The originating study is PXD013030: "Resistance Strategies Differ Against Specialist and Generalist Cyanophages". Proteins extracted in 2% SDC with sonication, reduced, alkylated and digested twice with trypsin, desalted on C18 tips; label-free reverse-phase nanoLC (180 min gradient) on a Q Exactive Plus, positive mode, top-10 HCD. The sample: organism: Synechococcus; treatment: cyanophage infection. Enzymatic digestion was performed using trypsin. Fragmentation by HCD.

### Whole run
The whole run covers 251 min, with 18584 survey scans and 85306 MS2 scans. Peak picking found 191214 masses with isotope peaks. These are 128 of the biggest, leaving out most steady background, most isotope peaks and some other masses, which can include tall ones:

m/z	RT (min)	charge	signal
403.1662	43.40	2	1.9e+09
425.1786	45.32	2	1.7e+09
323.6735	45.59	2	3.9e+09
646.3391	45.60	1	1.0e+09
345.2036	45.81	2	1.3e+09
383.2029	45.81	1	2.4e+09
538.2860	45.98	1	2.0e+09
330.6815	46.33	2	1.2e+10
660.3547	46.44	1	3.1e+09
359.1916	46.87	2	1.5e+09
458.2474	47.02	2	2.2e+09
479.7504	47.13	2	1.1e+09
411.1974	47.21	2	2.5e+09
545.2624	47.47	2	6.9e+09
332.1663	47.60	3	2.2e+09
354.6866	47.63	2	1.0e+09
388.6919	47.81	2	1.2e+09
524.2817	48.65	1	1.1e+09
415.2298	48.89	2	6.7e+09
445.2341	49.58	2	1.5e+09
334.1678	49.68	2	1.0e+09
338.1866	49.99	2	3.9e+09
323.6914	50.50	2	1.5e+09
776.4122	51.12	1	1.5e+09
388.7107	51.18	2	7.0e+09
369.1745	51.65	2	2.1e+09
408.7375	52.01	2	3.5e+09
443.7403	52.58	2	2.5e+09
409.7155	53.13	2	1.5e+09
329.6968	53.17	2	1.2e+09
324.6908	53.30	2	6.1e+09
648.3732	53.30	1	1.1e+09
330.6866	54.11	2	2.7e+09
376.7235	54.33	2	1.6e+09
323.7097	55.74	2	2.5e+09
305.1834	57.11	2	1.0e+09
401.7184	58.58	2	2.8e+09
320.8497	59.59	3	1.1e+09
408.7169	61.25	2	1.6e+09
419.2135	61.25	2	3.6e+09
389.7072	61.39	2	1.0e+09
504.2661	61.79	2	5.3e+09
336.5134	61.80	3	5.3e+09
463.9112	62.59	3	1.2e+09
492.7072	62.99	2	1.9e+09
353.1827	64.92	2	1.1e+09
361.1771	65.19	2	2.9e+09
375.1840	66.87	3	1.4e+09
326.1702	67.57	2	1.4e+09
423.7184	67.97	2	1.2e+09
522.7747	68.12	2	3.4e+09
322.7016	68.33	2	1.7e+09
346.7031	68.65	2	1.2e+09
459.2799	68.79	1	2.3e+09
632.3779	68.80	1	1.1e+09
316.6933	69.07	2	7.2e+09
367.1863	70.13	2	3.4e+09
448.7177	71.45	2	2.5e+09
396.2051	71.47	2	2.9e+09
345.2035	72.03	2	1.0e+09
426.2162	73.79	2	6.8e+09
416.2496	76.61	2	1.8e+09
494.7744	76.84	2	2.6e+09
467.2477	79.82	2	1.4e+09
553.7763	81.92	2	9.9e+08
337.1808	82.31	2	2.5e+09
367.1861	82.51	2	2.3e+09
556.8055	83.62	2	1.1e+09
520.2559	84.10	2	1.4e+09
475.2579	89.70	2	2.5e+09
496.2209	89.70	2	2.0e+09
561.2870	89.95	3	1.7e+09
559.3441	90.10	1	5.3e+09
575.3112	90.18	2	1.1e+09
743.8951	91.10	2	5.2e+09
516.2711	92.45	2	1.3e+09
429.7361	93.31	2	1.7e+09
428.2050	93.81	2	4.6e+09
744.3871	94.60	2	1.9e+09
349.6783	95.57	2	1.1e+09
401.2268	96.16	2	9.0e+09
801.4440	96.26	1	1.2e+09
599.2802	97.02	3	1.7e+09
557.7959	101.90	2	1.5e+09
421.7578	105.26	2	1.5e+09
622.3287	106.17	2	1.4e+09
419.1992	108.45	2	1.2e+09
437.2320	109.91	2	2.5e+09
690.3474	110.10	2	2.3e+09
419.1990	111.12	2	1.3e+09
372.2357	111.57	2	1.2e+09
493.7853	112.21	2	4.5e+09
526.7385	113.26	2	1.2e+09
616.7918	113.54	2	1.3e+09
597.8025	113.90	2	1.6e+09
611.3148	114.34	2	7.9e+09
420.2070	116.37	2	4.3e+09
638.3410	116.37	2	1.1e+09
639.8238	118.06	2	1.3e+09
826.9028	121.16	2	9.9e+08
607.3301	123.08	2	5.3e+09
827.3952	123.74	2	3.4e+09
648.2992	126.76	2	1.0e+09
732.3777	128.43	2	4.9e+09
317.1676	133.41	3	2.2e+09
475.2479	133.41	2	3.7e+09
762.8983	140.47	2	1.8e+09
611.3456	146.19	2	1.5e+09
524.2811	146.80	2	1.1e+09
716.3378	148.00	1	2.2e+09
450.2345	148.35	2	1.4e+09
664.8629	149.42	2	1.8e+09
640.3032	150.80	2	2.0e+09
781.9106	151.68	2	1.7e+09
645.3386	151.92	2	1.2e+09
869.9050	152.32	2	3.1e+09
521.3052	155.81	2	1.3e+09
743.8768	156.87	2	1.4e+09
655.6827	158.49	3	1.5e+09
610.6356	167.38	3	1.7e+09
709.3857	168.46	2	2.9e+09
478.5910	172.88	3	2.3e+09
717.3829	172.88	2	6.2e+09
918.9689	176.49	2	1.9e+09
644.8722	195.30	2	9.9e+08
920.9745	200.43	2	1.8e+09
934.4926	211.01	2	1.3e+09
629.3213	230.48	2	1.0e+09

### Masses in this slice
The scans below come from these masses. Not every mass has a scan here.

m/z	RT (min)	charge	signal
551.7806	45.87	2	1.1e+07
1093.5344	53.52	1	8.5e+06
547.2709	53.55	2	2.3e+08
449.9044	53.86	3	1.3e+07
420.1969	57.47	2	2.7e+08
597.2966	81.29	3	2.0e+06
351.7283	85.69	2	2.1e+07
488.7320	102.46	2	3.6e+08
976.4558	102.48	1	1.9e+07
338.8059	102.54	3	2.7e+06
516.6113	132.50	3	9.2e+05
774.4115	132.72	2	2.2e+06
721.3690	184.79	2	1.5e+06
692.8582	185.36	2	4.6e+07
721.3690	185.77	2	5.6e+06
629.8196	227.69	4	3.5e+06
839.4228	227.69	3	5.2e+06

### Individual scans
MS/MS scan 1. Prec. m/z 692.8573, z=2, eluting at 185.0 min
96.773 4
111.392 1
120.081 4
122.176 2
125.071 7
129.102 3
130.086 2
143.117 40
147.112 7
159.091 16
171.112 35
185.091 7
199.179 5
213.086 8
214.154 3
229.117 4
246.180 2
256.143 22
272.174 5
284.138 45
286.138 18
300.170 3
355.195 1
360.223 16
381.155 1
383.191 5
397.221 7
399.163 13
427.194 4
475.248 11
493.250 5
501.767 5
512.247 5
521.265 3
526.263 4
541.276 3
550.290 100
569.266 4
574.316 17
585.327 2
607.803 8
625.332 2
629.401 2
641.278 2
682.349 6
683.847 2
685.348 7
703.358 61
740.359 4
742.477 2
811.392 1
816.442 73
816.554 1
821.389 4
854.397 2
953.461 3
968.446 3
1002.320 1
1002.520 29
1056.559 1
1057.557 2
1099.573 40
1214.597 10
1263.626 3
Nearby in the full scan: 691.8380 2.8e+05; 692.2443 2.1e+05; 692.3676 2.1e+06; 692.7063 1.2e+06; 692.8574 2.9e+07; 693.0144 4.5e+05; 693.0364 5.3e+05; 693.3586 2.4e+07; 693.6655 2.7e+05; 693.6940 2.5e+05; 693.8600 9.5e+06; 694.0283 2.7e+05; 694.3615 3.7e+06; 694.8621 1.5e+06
Marked peaks:
129.102 → y1-H2O
130.086 → y1-NH3
143.117 → a2
147.112 → y1
159.091 → imm(W)
171.112 → b2
185.091 → internal DP-CO
213.086 → internal DP
229.117 → internal LD
246.180 → y2
256.143 → internal PW-CO
272.174 → internal WI-CO
284.138 → internal PW
286.138 → b3
300.170 → internal WI
355.195 → a4
360.223 → y4
383.191 → b4
397.221 → internal PWI
399.163 → internal DPW
475.248 → y5
493.250 → y9-NH3 2+
501.767 → y9 2+
512.247 → internal LDPW
526.263 → internal PWIE
541.276 → a5
550.290 → y10 2+
569.266 → b5
574.316 → y6
607.803 → y11 2+
625.332 → internal PWIEV
682.349 → b6
683.847 → parent-H2O 2+
685.348 → y7-H2O
703.358 → y7
740.359 → internal PWIEVD
811.392 → b7
816.442 → y8
1002.520 → y9
1099.573 → y10
1214.597 → y11
Rank 1: GLDPWIEVDGGVK
Reliability: firm, 99%
Alternatives: nothing close

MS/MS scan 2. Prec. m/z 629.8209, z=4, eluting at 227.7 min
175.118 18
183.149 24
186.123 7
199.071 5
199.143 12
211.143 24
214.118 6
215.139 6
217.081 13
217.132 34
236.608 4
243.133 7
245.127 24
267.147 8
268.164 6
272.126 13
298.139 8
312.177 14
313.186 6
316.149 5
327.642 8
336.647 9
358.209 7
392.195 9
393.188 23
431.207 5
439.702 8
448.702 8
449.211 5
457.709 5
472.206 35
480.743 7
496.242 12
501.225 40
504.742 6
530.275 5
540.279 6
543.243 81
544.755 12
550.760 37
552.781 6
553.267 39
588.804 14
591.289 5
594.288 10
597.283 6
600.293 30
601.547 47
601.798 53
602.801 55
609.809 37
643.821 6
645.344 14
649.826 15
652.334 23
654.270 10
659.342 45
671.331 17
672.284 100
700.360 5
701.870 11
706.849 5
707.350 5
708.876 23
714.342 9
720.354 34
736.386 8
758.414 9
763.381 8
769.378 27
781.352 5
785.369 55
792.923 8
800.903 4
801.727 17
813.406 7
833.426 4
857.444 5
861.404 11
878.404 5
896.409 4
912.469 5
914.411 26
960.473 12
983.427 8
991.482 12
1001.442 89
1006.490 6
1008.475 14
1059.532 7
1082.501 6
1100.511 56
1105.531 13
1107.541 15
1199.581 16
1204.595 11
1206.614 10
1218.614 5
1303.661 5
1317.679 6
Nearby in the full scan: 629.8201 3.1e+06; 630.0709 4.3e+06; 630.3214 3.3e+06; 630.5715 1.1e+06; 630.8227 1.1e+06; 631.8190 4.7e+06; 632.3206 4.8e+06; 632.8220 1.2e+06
Marked peaks:
175.118 → y1
183.149 → a2
186.123 → internal NV-CO
199.071 → internal SE-H2O
199.143 → internal VV
211.143 → b2
214.118 → internal NV
215.139 → internal EL-CO
217.081 → internal SE
217.132 → internal PF-CO
236.608 → y3 2+
243.133 → internal EL
245.127 → internal PF
272.126 → y4 2+
298.139 → internal VSE-H2O
312.177 → y2
313.186 → internal NVV
316.149 → internal VSE
327.642 → y5-H2O 2+
336.647 → y5 2+
358.209 → b3
392.195 → internal PFF
393.188 → y6 2+
448.702 → y7-H2O 2+
457.709 → y7 2+
472.206 → y3
496.242 → b8 2+
501.225 → y8 2+
543.243 → y4
550.760 → y9 2+
591.289 → y10-H2O 2+
600.293 → y10 2+
601.547 → y20 4+
601.798 → y20 4+ iso1
609.809 → b10 2+
649.826 → y11 2+
654.270 → y5-H2O
659.342 → b11 2+
671.331 → y17 3+
672.284 → y5
700.360 → b12-NH3 2+
706.849 → y12 2+
707.350 → y12 2+ iso1
708.876 → b12 2+
720.354 → y18 3+
758.414 → b13 2+
769.378 → y19 3+
785.369 → y6
792.923 → b14-H2O 2+
801.727 → y20 3+
857.444 → b15-H2O 2+
896.409 → y7-H2O
914.411 → y7
983.427 → y8-H2O
991.482 → b8
1001.442 → y8
1006.490 → y17 2+
1082.501 → y9-H2O
1100.511 → y9
1199.581 → y10
1218.614 → b10
1317.679 → b11
Rank 1: LPFFGEK[+57.0215]DLNVVVSELEAC[+57.0215]HR
Reliability: tentative, 50%
Alternatives: LPFFGE[+57.0215]KDLNVVVSELEAC[+57.0215]HR (speculative, 15%); LPFFGEKD[+57.0215]LNVVVSELEAC[+57.0215]HR (speculative, 10%)
The peaks do not settle the modification site.

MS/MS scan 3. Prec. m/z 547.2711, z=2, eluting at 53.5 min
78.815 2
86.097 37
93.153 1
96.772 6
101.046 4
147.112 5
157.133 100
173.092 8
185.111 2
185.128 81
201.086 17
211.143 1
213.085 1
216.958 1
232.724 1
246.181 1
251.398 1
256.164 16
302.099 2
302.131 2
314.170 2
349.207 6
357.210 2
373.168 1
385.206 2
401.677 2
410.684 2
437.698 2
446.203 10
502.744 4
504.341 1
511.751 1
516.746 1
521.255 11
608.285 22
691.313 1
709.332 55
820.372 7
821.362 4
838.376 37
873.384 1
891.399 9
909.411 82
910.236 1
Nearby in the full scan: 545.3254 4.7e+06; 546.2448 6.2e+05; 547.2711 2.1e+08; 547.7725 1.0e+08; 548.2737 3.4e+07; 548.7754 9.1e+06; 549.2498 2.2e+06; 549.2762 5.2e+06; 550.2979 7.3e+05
Marked peaks:
86.097 → imm(L/I)
147.112 → y1
157.133 → a2
173.092 → internal AE-CO
185.128 → b2
201.086 → internal AE
256.164 → b3
302.131 → internal AET
314.170 → internal LAE
349.207 → y3
357.210 → a4
385.206 → b4
410.684 → y8-H2O 2+
446.203 → y9-H2O 2+
502.744 → y10-H2O 2+
511.751 → y10 2+
521.255 → y5
608.285 → y6
709.332 → y7
820.372 → y8-H2O
838.376 → y8
891.399 → y9-H2O
909.411 → y9
Rank 1: ALAETSGDTTK
Reliability: firm, 99%
Alternatives: nothing close

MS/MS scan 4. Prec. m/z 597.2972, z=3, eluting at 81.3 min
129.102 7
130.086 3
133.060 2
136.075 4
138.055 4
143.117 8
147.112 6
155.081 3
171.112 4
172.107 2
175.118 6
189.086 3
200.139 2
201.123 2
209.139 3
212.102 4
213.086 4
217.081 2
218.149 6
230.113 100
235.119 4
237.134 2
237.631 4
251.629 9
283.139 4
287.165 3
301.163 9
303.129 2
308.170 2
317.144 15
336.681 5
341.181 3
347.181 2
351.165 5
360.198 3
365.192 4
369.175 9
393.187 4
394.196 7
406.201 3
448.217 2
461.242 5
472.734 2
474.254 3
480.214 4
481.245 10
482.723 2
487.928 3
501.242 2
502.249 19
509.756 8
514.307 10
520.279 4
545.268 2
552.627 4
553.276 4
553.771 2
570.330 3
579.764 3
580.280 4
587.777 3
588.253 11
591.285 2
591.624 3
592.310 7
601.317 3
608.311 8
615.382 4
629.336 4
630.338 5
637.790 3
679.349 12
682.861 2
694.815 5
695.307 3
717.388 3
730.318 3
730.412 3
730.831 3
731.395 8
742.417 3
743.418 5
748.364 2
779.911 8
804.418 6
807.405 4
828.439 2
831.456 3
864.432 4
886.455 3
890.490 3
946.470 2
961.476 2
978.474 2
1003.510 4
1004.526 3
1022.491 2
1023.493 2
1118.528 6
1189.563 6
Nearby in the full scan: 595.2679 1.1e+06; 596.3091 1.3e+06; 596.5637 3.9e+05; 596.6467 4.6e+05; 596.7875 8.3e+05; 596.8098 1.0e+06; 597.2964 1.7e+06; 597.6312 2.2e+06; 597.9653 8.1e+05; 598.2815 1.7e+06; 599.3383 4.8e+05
Marked peaks:
129.102 → y1-H2O
130.086 → y1-NH3
147.112 → y1
200.139 → y2-H2O
201.123 → y2-NH3
209.139 → a2
218.149 → y2
237.134 → b2
251.629 → b4 2+
301.163 → b5 2+
308.170 → internal HVA
336.681 → b6 2+
347.181 → b3-H2O
365.192 → b3
394.196 → b7 2+
474.254 → a4
502.249 → b4
591.624 → parent-NH3 3+
601.317 → b5
694.815 → b13 2+
731.395 → y7
1003.510 → y10
1118.528 → y11
1189.563 → y12
Rank 1: HVQHVADGNTDVDAIAK
Reliability: firm, 99%
Alternatives: nothing close

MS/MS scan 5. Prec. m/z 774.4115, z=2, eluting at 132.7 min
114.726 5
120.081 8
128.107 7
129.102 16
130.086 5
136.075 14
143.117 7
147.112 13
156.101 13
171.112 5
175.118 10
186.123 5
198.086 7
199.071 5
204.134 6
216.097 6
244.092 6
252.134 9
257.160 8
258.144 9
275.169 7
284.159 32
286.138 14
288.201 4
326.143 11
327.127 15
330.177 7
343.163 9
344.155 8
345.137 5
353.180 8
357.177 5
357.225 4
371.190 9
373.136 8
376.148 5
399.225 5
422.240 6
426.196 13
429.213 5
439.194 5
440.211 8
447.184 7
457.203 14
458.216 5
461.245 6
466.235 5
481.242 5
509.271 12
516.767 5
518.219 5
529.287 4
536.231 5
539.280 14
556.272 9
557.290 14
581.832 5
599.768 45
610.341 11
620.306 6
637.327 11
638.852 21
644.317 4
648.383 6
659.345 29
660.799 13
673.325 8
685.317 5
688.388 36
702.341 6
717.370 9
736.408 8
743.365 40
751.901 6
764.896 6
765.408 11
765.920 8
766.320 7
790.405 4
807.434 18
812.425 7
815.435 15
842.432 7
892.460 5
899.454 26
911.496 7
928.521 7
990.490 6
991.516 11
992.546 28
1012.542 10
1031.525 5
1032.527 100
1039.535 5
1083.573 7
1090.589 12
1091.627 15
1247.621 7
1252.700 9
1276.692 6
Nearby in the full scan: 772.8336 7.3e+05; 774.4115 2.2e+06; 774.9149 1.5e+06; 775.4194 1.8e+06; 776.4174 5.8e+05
Marked peaks:
120.081 → imm(F)
129.102 → y1-H2O
130.086 → y1-NH3
147.112 → y1
257.160 → y2-H2O
258.144 → y2-NH3
275.169 → y2
422.240 → y3
439.194 → b6-H2O
457.203 → b6
509.271 → y4
556.272 → b7
581.832 → y10 2+
610.341 → y11 2+
620.306 → y5-NH3
637.327 → y5
638.852 → y12 2+
688.388 → y13 2+
736.408 → y6
765.408 → parent-H2O 2+
790.405 → y7-NH3
807.434 → y7
812.425 → b9
911.496 → b10
992.546 → y8
1039.535 → b11
1091.627 → y9
1276.692 → y12
Rank 1: GDVGGAVK[+57.0215]AVQSFQK
Reliability: good, 90%
Alternatives: nothing close

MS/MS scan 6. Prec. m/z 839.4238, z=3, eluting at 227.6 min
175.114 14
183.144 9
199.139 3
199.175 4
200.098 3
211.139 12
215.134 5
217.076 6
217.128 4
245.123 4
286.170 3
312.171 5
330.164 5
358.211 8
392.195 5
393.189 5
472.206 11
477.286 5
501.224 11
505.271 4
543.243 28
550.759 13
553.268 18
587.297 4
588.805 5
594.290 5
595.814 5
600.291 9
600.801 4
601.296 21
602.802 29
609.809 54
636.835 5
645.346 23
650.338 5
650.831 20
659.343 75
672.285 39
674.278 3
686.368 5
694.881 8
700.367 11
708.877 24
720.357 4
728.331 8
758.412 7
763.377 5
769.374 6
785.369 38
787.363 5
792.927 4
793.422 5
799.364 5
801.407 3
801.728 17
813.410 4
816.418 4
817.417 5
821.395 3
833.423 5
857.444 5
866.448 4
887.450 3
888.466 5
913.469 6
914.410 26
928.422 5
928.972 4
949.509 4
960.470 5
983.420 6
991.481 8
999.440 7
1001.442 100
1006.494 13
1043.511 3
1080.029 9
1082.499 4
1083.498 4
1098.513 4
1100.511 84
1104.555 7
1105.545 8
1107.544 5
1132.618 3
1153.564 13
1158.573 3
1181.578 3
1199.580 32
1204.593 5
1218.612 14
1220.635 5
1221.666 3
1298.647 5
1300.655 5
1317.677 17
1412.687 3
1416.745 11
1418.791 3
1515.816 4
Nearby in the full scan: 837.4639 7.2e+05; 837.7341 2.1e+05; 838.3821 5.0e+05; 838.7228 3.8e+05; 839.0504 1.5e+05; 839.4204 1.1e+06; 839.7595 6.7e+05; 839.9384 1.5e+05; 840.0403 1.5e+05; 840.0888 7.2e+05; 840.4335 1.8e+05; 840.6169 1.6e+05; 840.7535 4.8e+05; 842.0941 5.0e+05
Marked peaks:
330.164 → internal SEL
358.211 → b3
392.195 → internal PFF
393.189 → y6 2+
472.206 → y3
501.224 → y8 2+
543.243 → y4
550.759 → y9 2+
600.291 → y10 2+
600.801 → b10-H2O 2+
601.296 → b10-NH3 2+
609.809 → b10 2+
650.338 → b11-H2O 2+
650.831 → b11-NH3 2+
659.343 → b11 2+
672.285 → y5
700.367 → b12-NH3 2+
708.877 → b12 2+
720.357 → y18 3+
758.412 → b13 2+
763.377 → internal PFFGEK[+57.0215]
769.374 → y19 3+
785.369 → y6
792.927 → b14-H2O 2+
793.422 → b14-H2O 2+ iso1
801.728 → y20 3+
833.423 → parent-H2O 3+
857.444 → b15-H2O 2+
866.448 → b15 2+
913.469 → y15 2+
914.410 → y7
991.481 → b8
1001.442 → y8
1006.494 → y17 2+
1080.029 → y18 2+
1082.499 → y9-H2O
1083.498 → y9-H2O iso1
1100.511 → y9
1153.564 → y19 2+
1181.578 → y10-H2O
1199.580 → y10
1218.612 → b10
1298.647 → y11
1300.655 → b11-NH3
1317.677 → b11
1412.687 → y12
1416.745 → b12
1515.816 → b13
Rank 1: LPFFGEK[+57.0215]DLNVVVSELEAC[+57.0215]HR
Reliability: tentative, 60%
Alternatives: LPFFGEKD[+57.0215]LNVVVSELEAC[+57.0215]HR (speculative, 10%)
The peaks do not settle the modification site.

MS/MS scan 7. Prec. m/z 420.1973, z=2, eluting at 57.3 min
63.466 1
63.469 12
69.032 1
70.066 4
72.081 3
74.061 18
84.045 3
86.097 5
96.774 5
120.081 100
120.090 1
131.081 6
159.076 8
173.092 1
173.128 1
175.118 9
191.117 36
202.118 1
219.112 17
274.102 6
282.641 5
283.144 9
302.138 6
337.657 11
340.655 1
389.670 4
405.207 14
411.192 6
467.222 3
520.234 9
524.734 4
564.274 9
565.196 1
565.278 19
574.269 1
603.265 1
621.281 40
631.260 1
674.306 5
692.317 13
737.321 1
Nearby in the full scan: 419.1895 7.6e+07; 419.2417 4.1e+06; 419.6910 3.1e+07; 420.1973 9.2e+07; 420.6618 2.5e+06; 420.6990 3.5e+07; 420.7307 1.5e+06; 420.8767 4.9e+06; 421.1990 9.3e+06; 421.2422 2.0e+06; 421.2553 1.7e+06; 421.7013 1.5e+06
Marked peaks:
74.061 → imm(T)
84.045 → imm(E-H2O)
120.081 → imm(F)
173.092 → internal AT
175.118 → y1
191.117 → a2
219.112 → b2
302.138 → y5-H2O 2+
337.657 → y6-H2O 2+
405.207 → y3
411.192 → parent-H2O 2+
520.234 → y4
603.265 → y5-H2O
621.281 → y5
674.306 → y6-H2O
692.317 → y6
Rank 1: FATDTER
Reliability: firm, 99%
Alternatives: nothing close

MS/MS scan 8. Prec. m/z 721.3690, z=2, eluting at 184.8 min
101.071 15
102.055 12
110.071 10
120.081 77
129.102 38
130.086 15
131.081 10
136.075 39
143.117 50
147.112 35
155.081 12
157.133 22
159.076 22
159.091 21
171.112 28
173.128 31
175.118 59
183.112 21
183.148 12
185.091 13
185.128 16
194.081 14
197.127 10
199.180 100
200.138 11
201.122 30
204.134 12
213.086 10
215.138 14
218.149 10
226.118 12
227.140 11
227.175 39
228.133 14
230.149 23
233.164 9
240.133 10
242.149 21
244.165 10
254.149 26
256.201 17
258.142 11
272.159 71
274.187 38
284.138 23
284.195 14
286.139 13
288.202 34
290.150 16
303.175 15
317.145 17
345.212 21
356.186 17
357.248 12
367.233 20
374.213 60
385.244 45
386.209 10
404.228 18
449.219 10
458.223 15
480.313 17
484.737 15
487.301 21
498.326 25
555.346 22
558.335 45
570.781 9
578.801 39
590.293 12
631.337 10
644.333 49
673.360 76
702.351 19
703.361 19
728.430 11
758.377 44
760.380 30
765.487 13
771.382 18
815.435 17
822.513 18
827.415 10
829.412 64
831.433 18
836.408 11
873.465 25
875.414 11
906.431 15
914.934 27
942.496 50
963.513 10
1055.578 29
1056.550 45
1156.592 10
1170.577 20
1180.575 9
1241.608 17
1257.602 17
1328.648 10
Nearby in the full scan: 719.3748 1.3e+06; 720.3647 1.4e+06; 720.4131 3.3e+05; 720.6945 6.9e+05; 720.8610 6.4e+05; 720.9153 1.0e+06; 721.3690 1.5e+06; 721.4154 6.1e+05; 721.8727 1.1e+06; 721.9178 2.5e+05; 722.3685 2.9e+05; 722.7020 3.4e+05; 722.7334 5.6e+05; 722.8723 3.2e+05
Marked peaks:
102.055 → imm(E)
129.102 → y1-H2O
130.086 → y1-NH3
143.117 → a2
147.112 → y1
159.091 → imm(W)
171.112 → b2
258.142 → a3
286.139 → b3
578.801 → y10 2+
631.337 → y6
760.380 → y7
873.465 → y8
1156.592 → y10
Rank 1: GLDPWIEVD[+57.0215]GGVK
Reliability: speculative, 30%
Alternatives: nothing close

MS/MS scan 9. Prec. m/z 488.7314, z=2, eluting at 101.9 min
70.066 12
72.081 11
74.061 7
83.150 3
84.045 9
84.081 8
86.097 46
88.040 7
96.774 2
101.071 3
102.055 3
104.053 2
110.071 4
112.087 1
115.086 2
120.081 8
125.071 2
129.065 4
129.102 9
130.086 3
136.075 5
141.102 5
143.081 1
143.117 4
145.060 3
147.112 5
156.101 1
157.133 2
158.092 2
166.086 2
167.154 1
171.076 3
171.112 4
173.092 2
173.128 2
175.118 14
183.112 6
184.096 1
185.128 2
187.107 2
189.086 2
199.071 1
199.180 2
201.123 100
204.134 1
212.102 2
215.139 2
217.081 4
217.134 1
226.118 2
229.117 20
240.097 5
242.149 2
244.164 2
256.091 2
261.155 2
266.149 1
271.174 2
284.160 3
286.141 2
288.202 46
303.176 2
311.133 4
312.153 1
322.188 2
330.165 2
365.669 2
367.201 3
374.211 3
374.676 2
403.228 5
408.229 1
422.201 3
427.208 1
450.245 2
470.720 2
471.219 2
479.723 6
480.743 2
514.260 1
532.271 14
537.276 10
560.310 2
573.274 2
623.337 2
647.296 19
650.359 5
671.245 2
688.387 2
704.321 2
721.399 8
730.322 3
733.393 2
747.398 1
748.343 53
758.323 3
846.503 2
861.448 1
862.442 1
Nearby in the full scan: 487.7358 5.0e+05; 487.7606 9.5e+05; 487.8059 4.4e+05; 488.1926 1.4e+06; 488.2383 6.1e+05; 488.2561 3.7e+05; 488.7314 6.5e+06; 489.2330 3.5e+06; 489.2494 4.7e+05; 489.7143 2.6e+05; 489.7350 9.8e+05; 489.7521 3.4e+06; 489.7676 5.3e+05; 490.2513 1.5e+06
Marked peaks:
74.061 → imm(T)
84.045 → imm(E-H2O)
86.097 → imm(L/I)
88.040 → a1
102.055 → imm(E)
112.087 → imm(R-NH3)
158.092 → y1-NH3
175.118 → y1
189.086 → internal TD-CO
199.071 → internal TD-H2O
201.123 → a2
215.139 → internal LT
217.081 → internal TD
229.117 → b2
271.174 → y2-NH3
288.202 → y2
312.153 → b3-H2O
330.165 → b3
365.669 → y6-H2O 2+
374.676 → y6 2+
403.228 → y3
479.723 → parent-H2O 2+
514.260 → y4-H2O
532.271 → y4
647.296 → y5
671.245 → b6-H2O
748.343 → y6
Rank 1: DLTDEDLR
Reliability: firm, 99%
Alternatives: nothing close

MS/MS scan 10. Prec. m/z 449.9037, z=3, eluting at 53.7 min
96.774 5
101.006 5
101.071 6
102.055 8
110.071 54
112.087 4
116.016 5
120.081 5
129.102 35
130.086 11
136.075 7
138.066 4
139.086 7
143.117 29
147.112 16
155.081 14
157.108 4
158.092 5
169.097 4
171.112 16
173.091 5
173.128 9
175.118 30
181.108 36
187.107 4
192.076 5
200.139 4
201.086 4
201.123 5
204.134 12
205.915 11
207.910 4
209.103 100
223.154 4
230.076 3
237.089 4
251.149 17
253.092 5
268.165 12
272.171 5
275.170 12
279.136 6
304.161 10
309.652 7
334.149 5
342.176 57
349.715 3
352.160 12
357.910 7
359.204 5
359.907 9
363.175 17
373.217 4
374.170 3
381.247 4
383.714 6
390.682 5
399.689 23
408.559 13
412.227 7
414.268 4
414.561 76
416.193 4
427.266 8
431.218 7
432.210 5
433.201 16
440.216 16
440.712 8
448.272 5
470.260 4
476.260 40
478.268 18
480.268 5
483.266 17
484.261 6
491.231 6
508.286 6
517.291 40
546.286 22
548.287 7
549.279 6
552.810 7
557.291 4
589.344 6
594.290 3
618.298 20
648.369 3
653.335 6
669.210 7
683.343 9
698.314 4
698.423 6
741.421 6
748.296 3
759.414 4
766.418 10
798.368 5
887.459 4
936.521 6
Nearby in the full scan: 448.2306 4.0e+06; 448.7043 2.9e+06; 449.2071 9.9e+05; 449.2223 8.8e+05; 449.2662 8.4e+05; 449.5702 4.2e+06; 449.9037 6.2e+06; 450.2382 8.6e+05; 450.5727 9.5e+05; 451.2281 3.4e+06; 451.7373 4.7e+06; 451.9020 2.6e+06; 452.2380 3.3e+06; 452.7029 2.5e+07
Marked peaks: no assignments
Rank 1: no confident match

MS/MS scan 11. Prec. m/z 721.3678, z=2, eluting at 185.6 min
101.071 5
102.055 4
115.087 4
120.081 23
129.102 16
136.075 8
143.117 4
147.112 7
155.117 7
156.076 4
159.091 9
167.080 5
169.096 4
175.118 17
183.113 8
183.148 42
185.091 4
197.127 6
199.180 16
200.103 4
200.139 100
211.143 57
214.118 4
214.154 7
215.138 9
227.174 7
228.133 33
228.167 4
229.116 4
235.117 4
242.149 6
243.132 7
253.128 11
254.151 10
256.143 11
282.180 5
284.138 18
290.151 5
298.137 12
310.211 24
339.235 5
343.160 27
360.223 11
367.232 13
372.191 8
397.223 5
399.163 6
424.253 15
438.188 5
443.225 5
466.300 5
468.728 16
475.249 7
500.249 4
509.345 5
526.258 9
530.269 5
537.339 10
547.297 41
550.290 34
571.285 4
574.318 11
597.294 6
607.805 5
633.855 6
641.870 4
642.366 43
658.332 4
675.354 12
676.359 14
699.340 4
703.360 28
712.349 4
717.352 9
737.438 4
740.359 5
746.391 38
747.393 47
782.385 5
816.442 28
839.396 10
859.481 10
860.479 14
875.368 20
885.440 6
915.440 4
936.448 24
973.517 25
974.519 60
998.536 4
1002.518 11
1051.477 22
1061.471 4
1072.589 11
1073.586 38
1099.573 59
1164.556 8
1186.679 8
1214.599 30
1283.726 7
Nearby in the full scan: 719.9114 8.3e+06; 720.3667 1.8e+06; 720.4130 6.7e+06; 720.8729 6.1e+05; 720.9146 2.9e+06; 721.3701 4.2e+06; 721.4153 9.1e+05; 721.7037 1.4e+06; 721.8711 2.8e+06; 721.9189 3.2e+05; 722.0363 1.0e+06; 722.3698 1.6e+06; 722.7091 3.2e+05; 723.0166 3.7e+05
Against scan 1, the neutral mass is about 57.02 Da heavier. Shared peaks include that scan's y6, y7, y8, y9, y10, y10 2+, y11 and y11 2+. Moved by the same mass: that scan's b2 to 228.133, b3 to 343.160.
Marked peaks:
102.055 → imm(E)
129.102 → y1-H2O
147.112 → y1
159.091 → imm(W)
200.139 → a2
214.118 → internal GGV
228.133 → b2
343.160 → b3
360.223 → y4
397.223 → internal PWI
399.163 → internal DPW
475.249 → y5
550.290 → y10 2+
574.318 → y6
607.805 → y11 2+
703.360 → y7
740.359 → internal PWIEVD
816.442 → y8
1002.518 → y9
1099.573 → y10
1214.599 → y11
Rank 1: [+57.0215]-GLDPWIEVDGGVK
Reliability: fair, 65%
Alternatives: nothing close

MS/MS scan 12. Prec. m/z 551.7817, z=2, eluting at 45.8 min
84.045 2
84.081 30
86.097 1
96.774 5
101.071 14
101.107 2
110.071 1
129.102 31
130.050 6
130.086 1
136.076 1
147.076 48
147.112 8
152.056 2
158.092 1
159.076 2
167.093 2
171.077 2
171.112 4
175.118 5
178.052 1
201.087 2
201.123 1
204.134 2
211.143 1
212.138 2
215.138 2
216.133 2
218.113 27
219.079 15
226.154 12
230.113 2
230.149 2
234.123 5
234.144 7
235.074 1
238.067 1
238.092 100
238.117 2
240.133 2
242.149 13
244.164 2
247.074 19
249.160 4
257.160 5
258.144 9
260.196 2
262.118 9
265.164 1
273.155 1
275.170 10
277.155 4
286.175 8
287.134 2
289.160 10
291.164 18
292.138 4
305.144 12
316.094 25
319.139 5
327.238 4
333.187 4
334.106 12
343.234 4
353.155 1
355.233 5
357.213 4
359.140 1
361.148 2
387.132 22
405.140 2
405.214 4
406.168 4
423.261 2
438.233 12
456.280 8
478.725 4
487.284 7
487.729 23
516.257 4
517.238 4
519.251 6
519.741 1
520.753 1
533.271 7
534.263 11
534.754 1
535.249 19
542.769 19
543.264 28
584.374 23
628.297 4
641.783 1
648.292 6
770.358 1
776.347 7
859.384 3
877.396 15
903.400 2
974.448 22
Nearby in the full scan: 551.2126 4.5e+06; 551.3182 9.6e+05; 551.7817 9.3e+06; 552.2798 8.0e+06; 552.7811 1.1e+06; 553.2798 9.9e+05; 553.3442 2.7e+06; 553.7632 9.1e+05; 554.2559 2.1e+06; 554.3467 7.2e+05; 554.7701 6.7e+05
Marked peaks:
84.045 → imm(E-H2O)
84.081 → imm(K-NH3)
101.071 → imm(Q)
101.107 → a1
158.092 → y1-NH3
175.118 → y1
226.154 → b2
333.187 → y3
438.233 → b4-NH3
478.725 → y9-H2O 2+
487.729 → y9 2+
519.251 → y5
542.769 → parent-H2O 2+
543.264 → parent-NH3 2+
648.292 → y6
770.358 → b7
776.347 → y7
859.384 → y8-H2O
877.396 → y8
974.448 → y9
Rank 1: KPTQEGETGR
Reliability: good, 90%
Alternatives: nothing close

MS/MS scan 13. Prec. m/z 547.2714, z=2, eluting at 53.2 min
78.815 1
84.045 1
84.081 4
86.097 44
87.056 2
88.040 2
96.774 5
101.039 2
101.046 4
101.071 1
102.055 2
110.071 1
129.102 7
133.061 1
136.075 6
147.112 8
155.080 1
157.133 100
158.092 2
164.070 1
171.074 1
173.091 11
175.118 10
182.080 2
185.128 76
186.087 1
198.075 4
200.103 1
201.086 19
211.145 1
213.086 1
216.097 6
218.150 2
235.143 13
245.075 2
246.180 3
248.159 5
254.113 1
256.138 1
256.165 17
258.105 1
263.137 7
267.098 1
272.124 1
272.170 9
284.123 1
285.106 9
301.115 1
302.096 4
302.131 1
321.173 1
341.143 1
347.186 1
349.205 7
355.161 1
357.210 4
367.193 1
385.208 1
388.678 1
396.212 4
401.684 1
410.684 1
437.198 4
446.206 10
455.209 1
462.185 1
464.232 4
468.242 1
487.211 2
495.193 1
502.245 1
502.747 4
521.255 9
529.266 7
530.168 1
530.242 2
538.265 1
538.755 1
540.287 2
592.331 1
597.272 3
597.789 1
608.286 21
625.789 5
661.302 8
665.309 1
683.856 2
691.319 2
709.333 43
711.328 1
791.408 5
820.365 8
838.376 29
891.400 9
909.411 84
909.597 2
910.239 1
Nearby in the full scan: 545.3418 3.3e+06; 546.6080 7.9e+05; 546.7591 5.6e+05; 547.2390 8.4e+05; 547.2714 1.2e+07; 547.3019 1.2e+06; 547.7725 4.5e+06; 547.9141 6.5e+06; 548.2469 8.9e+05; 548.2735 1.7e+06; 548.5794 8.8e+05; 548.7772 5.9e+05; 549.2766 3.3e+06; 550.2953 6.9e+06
The same precursor as scan 3 and at about the same time. The peaks in common include scan 3's b4, y1, y3, y5, y6, y7, y8 and y9.
Marked peaks:
84.045 → imm(E-H2O)
84.081 → imm(K-NH3)
86.097 → imm(L/I)
88.040 → imm(D)
102.055 → imm(E)
129.102 → y1-H2O
147.112 → y1
157.133 → a2
173.091 → internal AE-CO
185.128 → b2
201.086 → internal AE
248.159 → y2
256.165 → b3
284.123 → internal AET-H2O
302.131 → internal AET
349.205 → y3
357.210 → a4
367.193 → b4-H2O
385.208 → b4
410.684 → y8-H2O 2+
446.206 → y9-H2O 2+
455.209 → y9 2+
464.232 → y4
468.242 → b5-H2O
502.747 → y10-H2O 2+
521.255 → y5
538.265 → parent-H2O 2+
538.755 → parent-NH3 2+
608.286 → y6
691.319 → y7-H2O
709.333 → y7
820.365 → y8-H2O
838.376 → y8
891.400 → y9-H2O
909.411 → y9
Rank 1: ALAETSGDTTK
Reliability: firm, 99%
Alternatives: nothing close

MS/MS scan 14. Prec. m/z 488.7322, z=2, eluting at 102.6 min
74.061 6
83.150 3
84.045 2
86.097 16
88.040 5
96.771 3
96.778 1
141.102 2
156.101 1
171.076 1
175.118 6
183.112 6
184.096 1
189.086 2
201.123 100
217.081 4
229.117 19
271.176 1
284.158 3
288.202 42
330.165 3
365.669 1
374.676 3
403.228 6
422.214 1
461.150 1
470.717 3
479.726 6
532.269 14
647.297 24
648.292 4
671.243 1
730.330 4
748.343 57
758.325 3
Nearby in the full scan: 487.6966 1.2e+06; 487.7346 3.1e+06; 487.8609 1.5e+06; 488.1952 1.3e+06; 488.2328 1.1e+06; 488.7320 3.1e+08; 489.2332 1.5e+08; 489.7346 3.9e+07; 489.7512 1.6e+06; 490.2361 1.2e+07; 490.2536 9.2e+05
Same precursor as scan 9. The peaks in common include scan 9's b3, y1, y2, y3, y4, y5, y6 and y6 2+.
Marked peaks:
74.061 → imm(T)
84.045 → imm(E-H2O)
86.097 → imm(L/I)
88.040 → a1
175.118 → y1
189.086 → internal TD-CO
201.123 → a2
217.081 → internal TD
229.117 → b2
271.176 → y2-NH3
288.202 → y2
330.165 → b3
365.669 → y6-H2O 2+
374.676 → y6 2+
403.228 → y3
422.214 → y7-H2O 2+
461.150 → internal TDED
479.726 → parent-H2O 2+
532.269 → y4
647.297 → y5
671.243 → b6-H2O
730.330 → y6-H2O
748.343 → y6
Rank 1: DLTDEDLR
Reliability: firm, 99%
Alternatives: nothing close

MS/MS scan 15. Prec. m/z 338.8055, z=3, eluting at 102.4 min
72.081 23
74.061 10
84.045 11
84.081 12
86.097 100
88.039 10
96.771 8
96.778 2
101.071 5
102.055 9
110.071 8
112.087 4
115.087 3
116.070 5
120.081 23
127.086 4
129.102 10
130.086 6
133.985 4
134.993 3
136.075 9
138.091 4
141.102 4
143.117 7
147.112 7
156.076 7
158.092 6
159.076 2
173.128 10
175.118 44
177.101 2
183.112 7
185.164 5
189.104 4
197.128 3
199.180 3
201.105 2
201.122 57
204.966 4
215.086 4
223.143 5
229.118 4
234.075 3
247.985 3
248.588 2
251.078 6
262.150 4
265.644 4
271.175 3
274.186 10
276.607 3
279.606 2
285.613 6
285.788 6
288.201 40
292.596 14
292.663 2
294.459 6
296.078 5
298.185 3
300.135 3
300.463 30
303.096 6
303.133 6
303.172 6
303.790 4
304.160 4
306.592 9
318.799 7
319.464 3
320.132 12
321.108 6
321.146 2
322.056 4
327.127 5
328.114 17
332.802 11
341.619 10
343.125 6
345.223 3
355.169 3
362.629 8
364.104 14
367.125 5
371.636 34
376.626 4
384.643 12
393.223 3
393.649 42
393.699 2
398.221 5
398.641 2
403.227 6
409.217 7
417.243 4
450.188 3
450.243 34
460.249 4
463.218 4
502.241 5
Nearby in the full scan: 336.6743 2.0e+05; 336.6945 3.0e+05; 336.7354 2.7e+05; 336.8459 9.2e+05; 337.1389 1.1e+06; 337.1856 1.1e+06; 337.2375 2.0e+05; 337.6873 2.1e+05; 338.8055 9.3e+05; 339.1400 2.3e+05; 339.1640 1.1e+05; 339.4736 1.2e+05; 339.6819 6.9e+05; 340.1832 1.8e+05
Against scan 14, this peptide measures about 37.94 Da heavier. The peaks in common include that scan's b2, y1, y2 and y3. Moved by the same mass, divided by the ion's charge: scan 14's y6 2+ to 393.649.
Marked peaks:
74.061 → imm(T)
86.097 → imm(L/I)
88.039 → a1
112.087 → imm(R-NH3)
158.092 → y1-NH3
175.118 → y1
201.122 → a2
229.118 → b2
271.175 → y2-NH3
276.607 → y4-H2O 2+
285.613 → y4 2+
288.201 → y2
300.463 → y7 3+
332.802 → parent-H2O 3+
343.125 → y5 2+
384.643 → y6-H2O 2+
393.649 → y6 2+
403.227 → y3
450.188 → y7 2+
Rank 1: DLTDEDLR + a calcium ion in place of two protons (+37.947 Da) (site open)
Reliability: good, 90%
Alternatives: nothing close

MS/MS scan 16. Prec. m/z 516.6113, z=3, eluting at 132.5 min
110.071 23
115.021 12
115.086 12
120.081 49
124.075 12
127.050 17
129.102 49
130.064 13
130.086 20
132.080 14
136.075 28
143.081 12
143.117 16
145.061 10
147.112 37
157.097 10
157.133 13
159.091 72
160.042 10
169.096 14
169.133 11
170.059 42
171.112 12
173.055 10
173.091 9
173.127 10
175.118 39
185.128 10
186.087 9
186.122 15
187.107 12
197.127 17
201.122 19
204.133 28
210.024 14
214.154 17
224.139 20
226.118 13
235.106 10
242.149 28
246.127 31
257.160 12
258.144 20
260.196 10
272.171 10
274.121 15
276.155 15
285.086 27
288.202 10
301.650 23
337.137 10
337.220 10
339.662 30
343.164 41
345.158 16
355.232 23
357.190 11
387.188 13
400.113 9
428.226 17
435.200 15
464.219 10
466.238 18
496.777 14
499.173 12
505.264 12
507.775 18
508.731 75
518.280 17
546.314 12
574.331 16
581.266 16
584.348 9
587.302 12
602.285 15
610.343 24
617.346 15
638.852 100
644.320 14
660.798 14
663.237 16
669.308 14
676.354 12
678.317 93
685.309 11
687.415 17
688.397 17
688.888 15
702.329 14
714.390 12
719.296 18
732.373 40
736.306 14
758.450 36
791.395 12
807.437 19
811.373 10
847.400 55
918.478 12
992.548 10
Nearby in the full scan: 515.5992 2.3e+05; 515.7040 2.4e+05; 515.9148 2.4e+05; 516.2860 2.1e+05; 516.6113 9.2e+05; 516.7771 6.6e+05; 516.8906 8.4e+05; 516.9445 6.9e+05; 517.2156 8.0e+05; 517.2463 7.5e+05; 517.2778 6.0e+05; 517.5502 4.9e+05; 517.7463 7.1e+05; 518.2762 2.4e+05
The same neutral mass as scan 5, at another charge and at about the same time. Recurring here: scan 5's y1, y7, y8, y11 2+ and y12 2+.
Marked peaks:
120.081 → imm(F)
129.102 → y1-H2O
130.086 → y1-NH3
145.061 → a2
147.112 → y1
173.055 → b2
257.160 → y2-H2O
258.144 → y2-NH3
496.777 → y8 2+
546.314 → y9 2+
610.343 → y11 2+
638.852 → y12 2+
807.437 → y7
992.548 → y8
Rank 1: GDVGGAVK[+57.0215]AVQSFQK
Reliability: good, 90%
Alternatives: nothing close

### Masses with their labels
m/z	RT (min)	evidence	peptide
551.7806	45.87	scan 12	KPTQEGETGR
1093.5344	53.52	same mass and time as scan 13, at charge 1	ALAETSGDTTK
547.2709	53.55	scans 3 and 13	ALAETSGDTTK
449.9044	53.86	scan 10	no label
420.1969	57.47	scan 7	FATDTER
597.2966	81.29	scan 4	HVQHVADGNTDVDAIAK
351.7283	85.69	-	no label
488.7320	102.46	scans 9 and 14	DLTDEDLR
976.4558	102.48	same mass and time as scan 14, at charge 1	DLTDEDLR
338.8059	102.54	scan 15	DLTDEDLR plus a calcium ion in place of two protons (+37.947 Da), site not determined
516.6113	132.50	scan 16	GDVGGAVK[+57.0215]AVQSFQK
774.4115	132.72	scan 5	GDVGGAVK[+57.0215]AVQSFQK
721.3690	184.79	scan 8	GLDPWIEVD[+57.0215]GGVK (only a guess)
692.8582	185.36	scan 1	GLDPWIEVDGGVK
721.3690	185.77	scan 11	[+57.0215]-GLDPWIEVDGGVK (uncertain)
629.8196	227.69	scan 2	LPFFGEK[+57.0215]DLNVVVSELEAC[+57.0215]HR (uncertain)
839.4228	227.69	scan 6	LPFFGEK[+57.0215]DLNVVVSELEAC[+57.0215]HR (uncertain)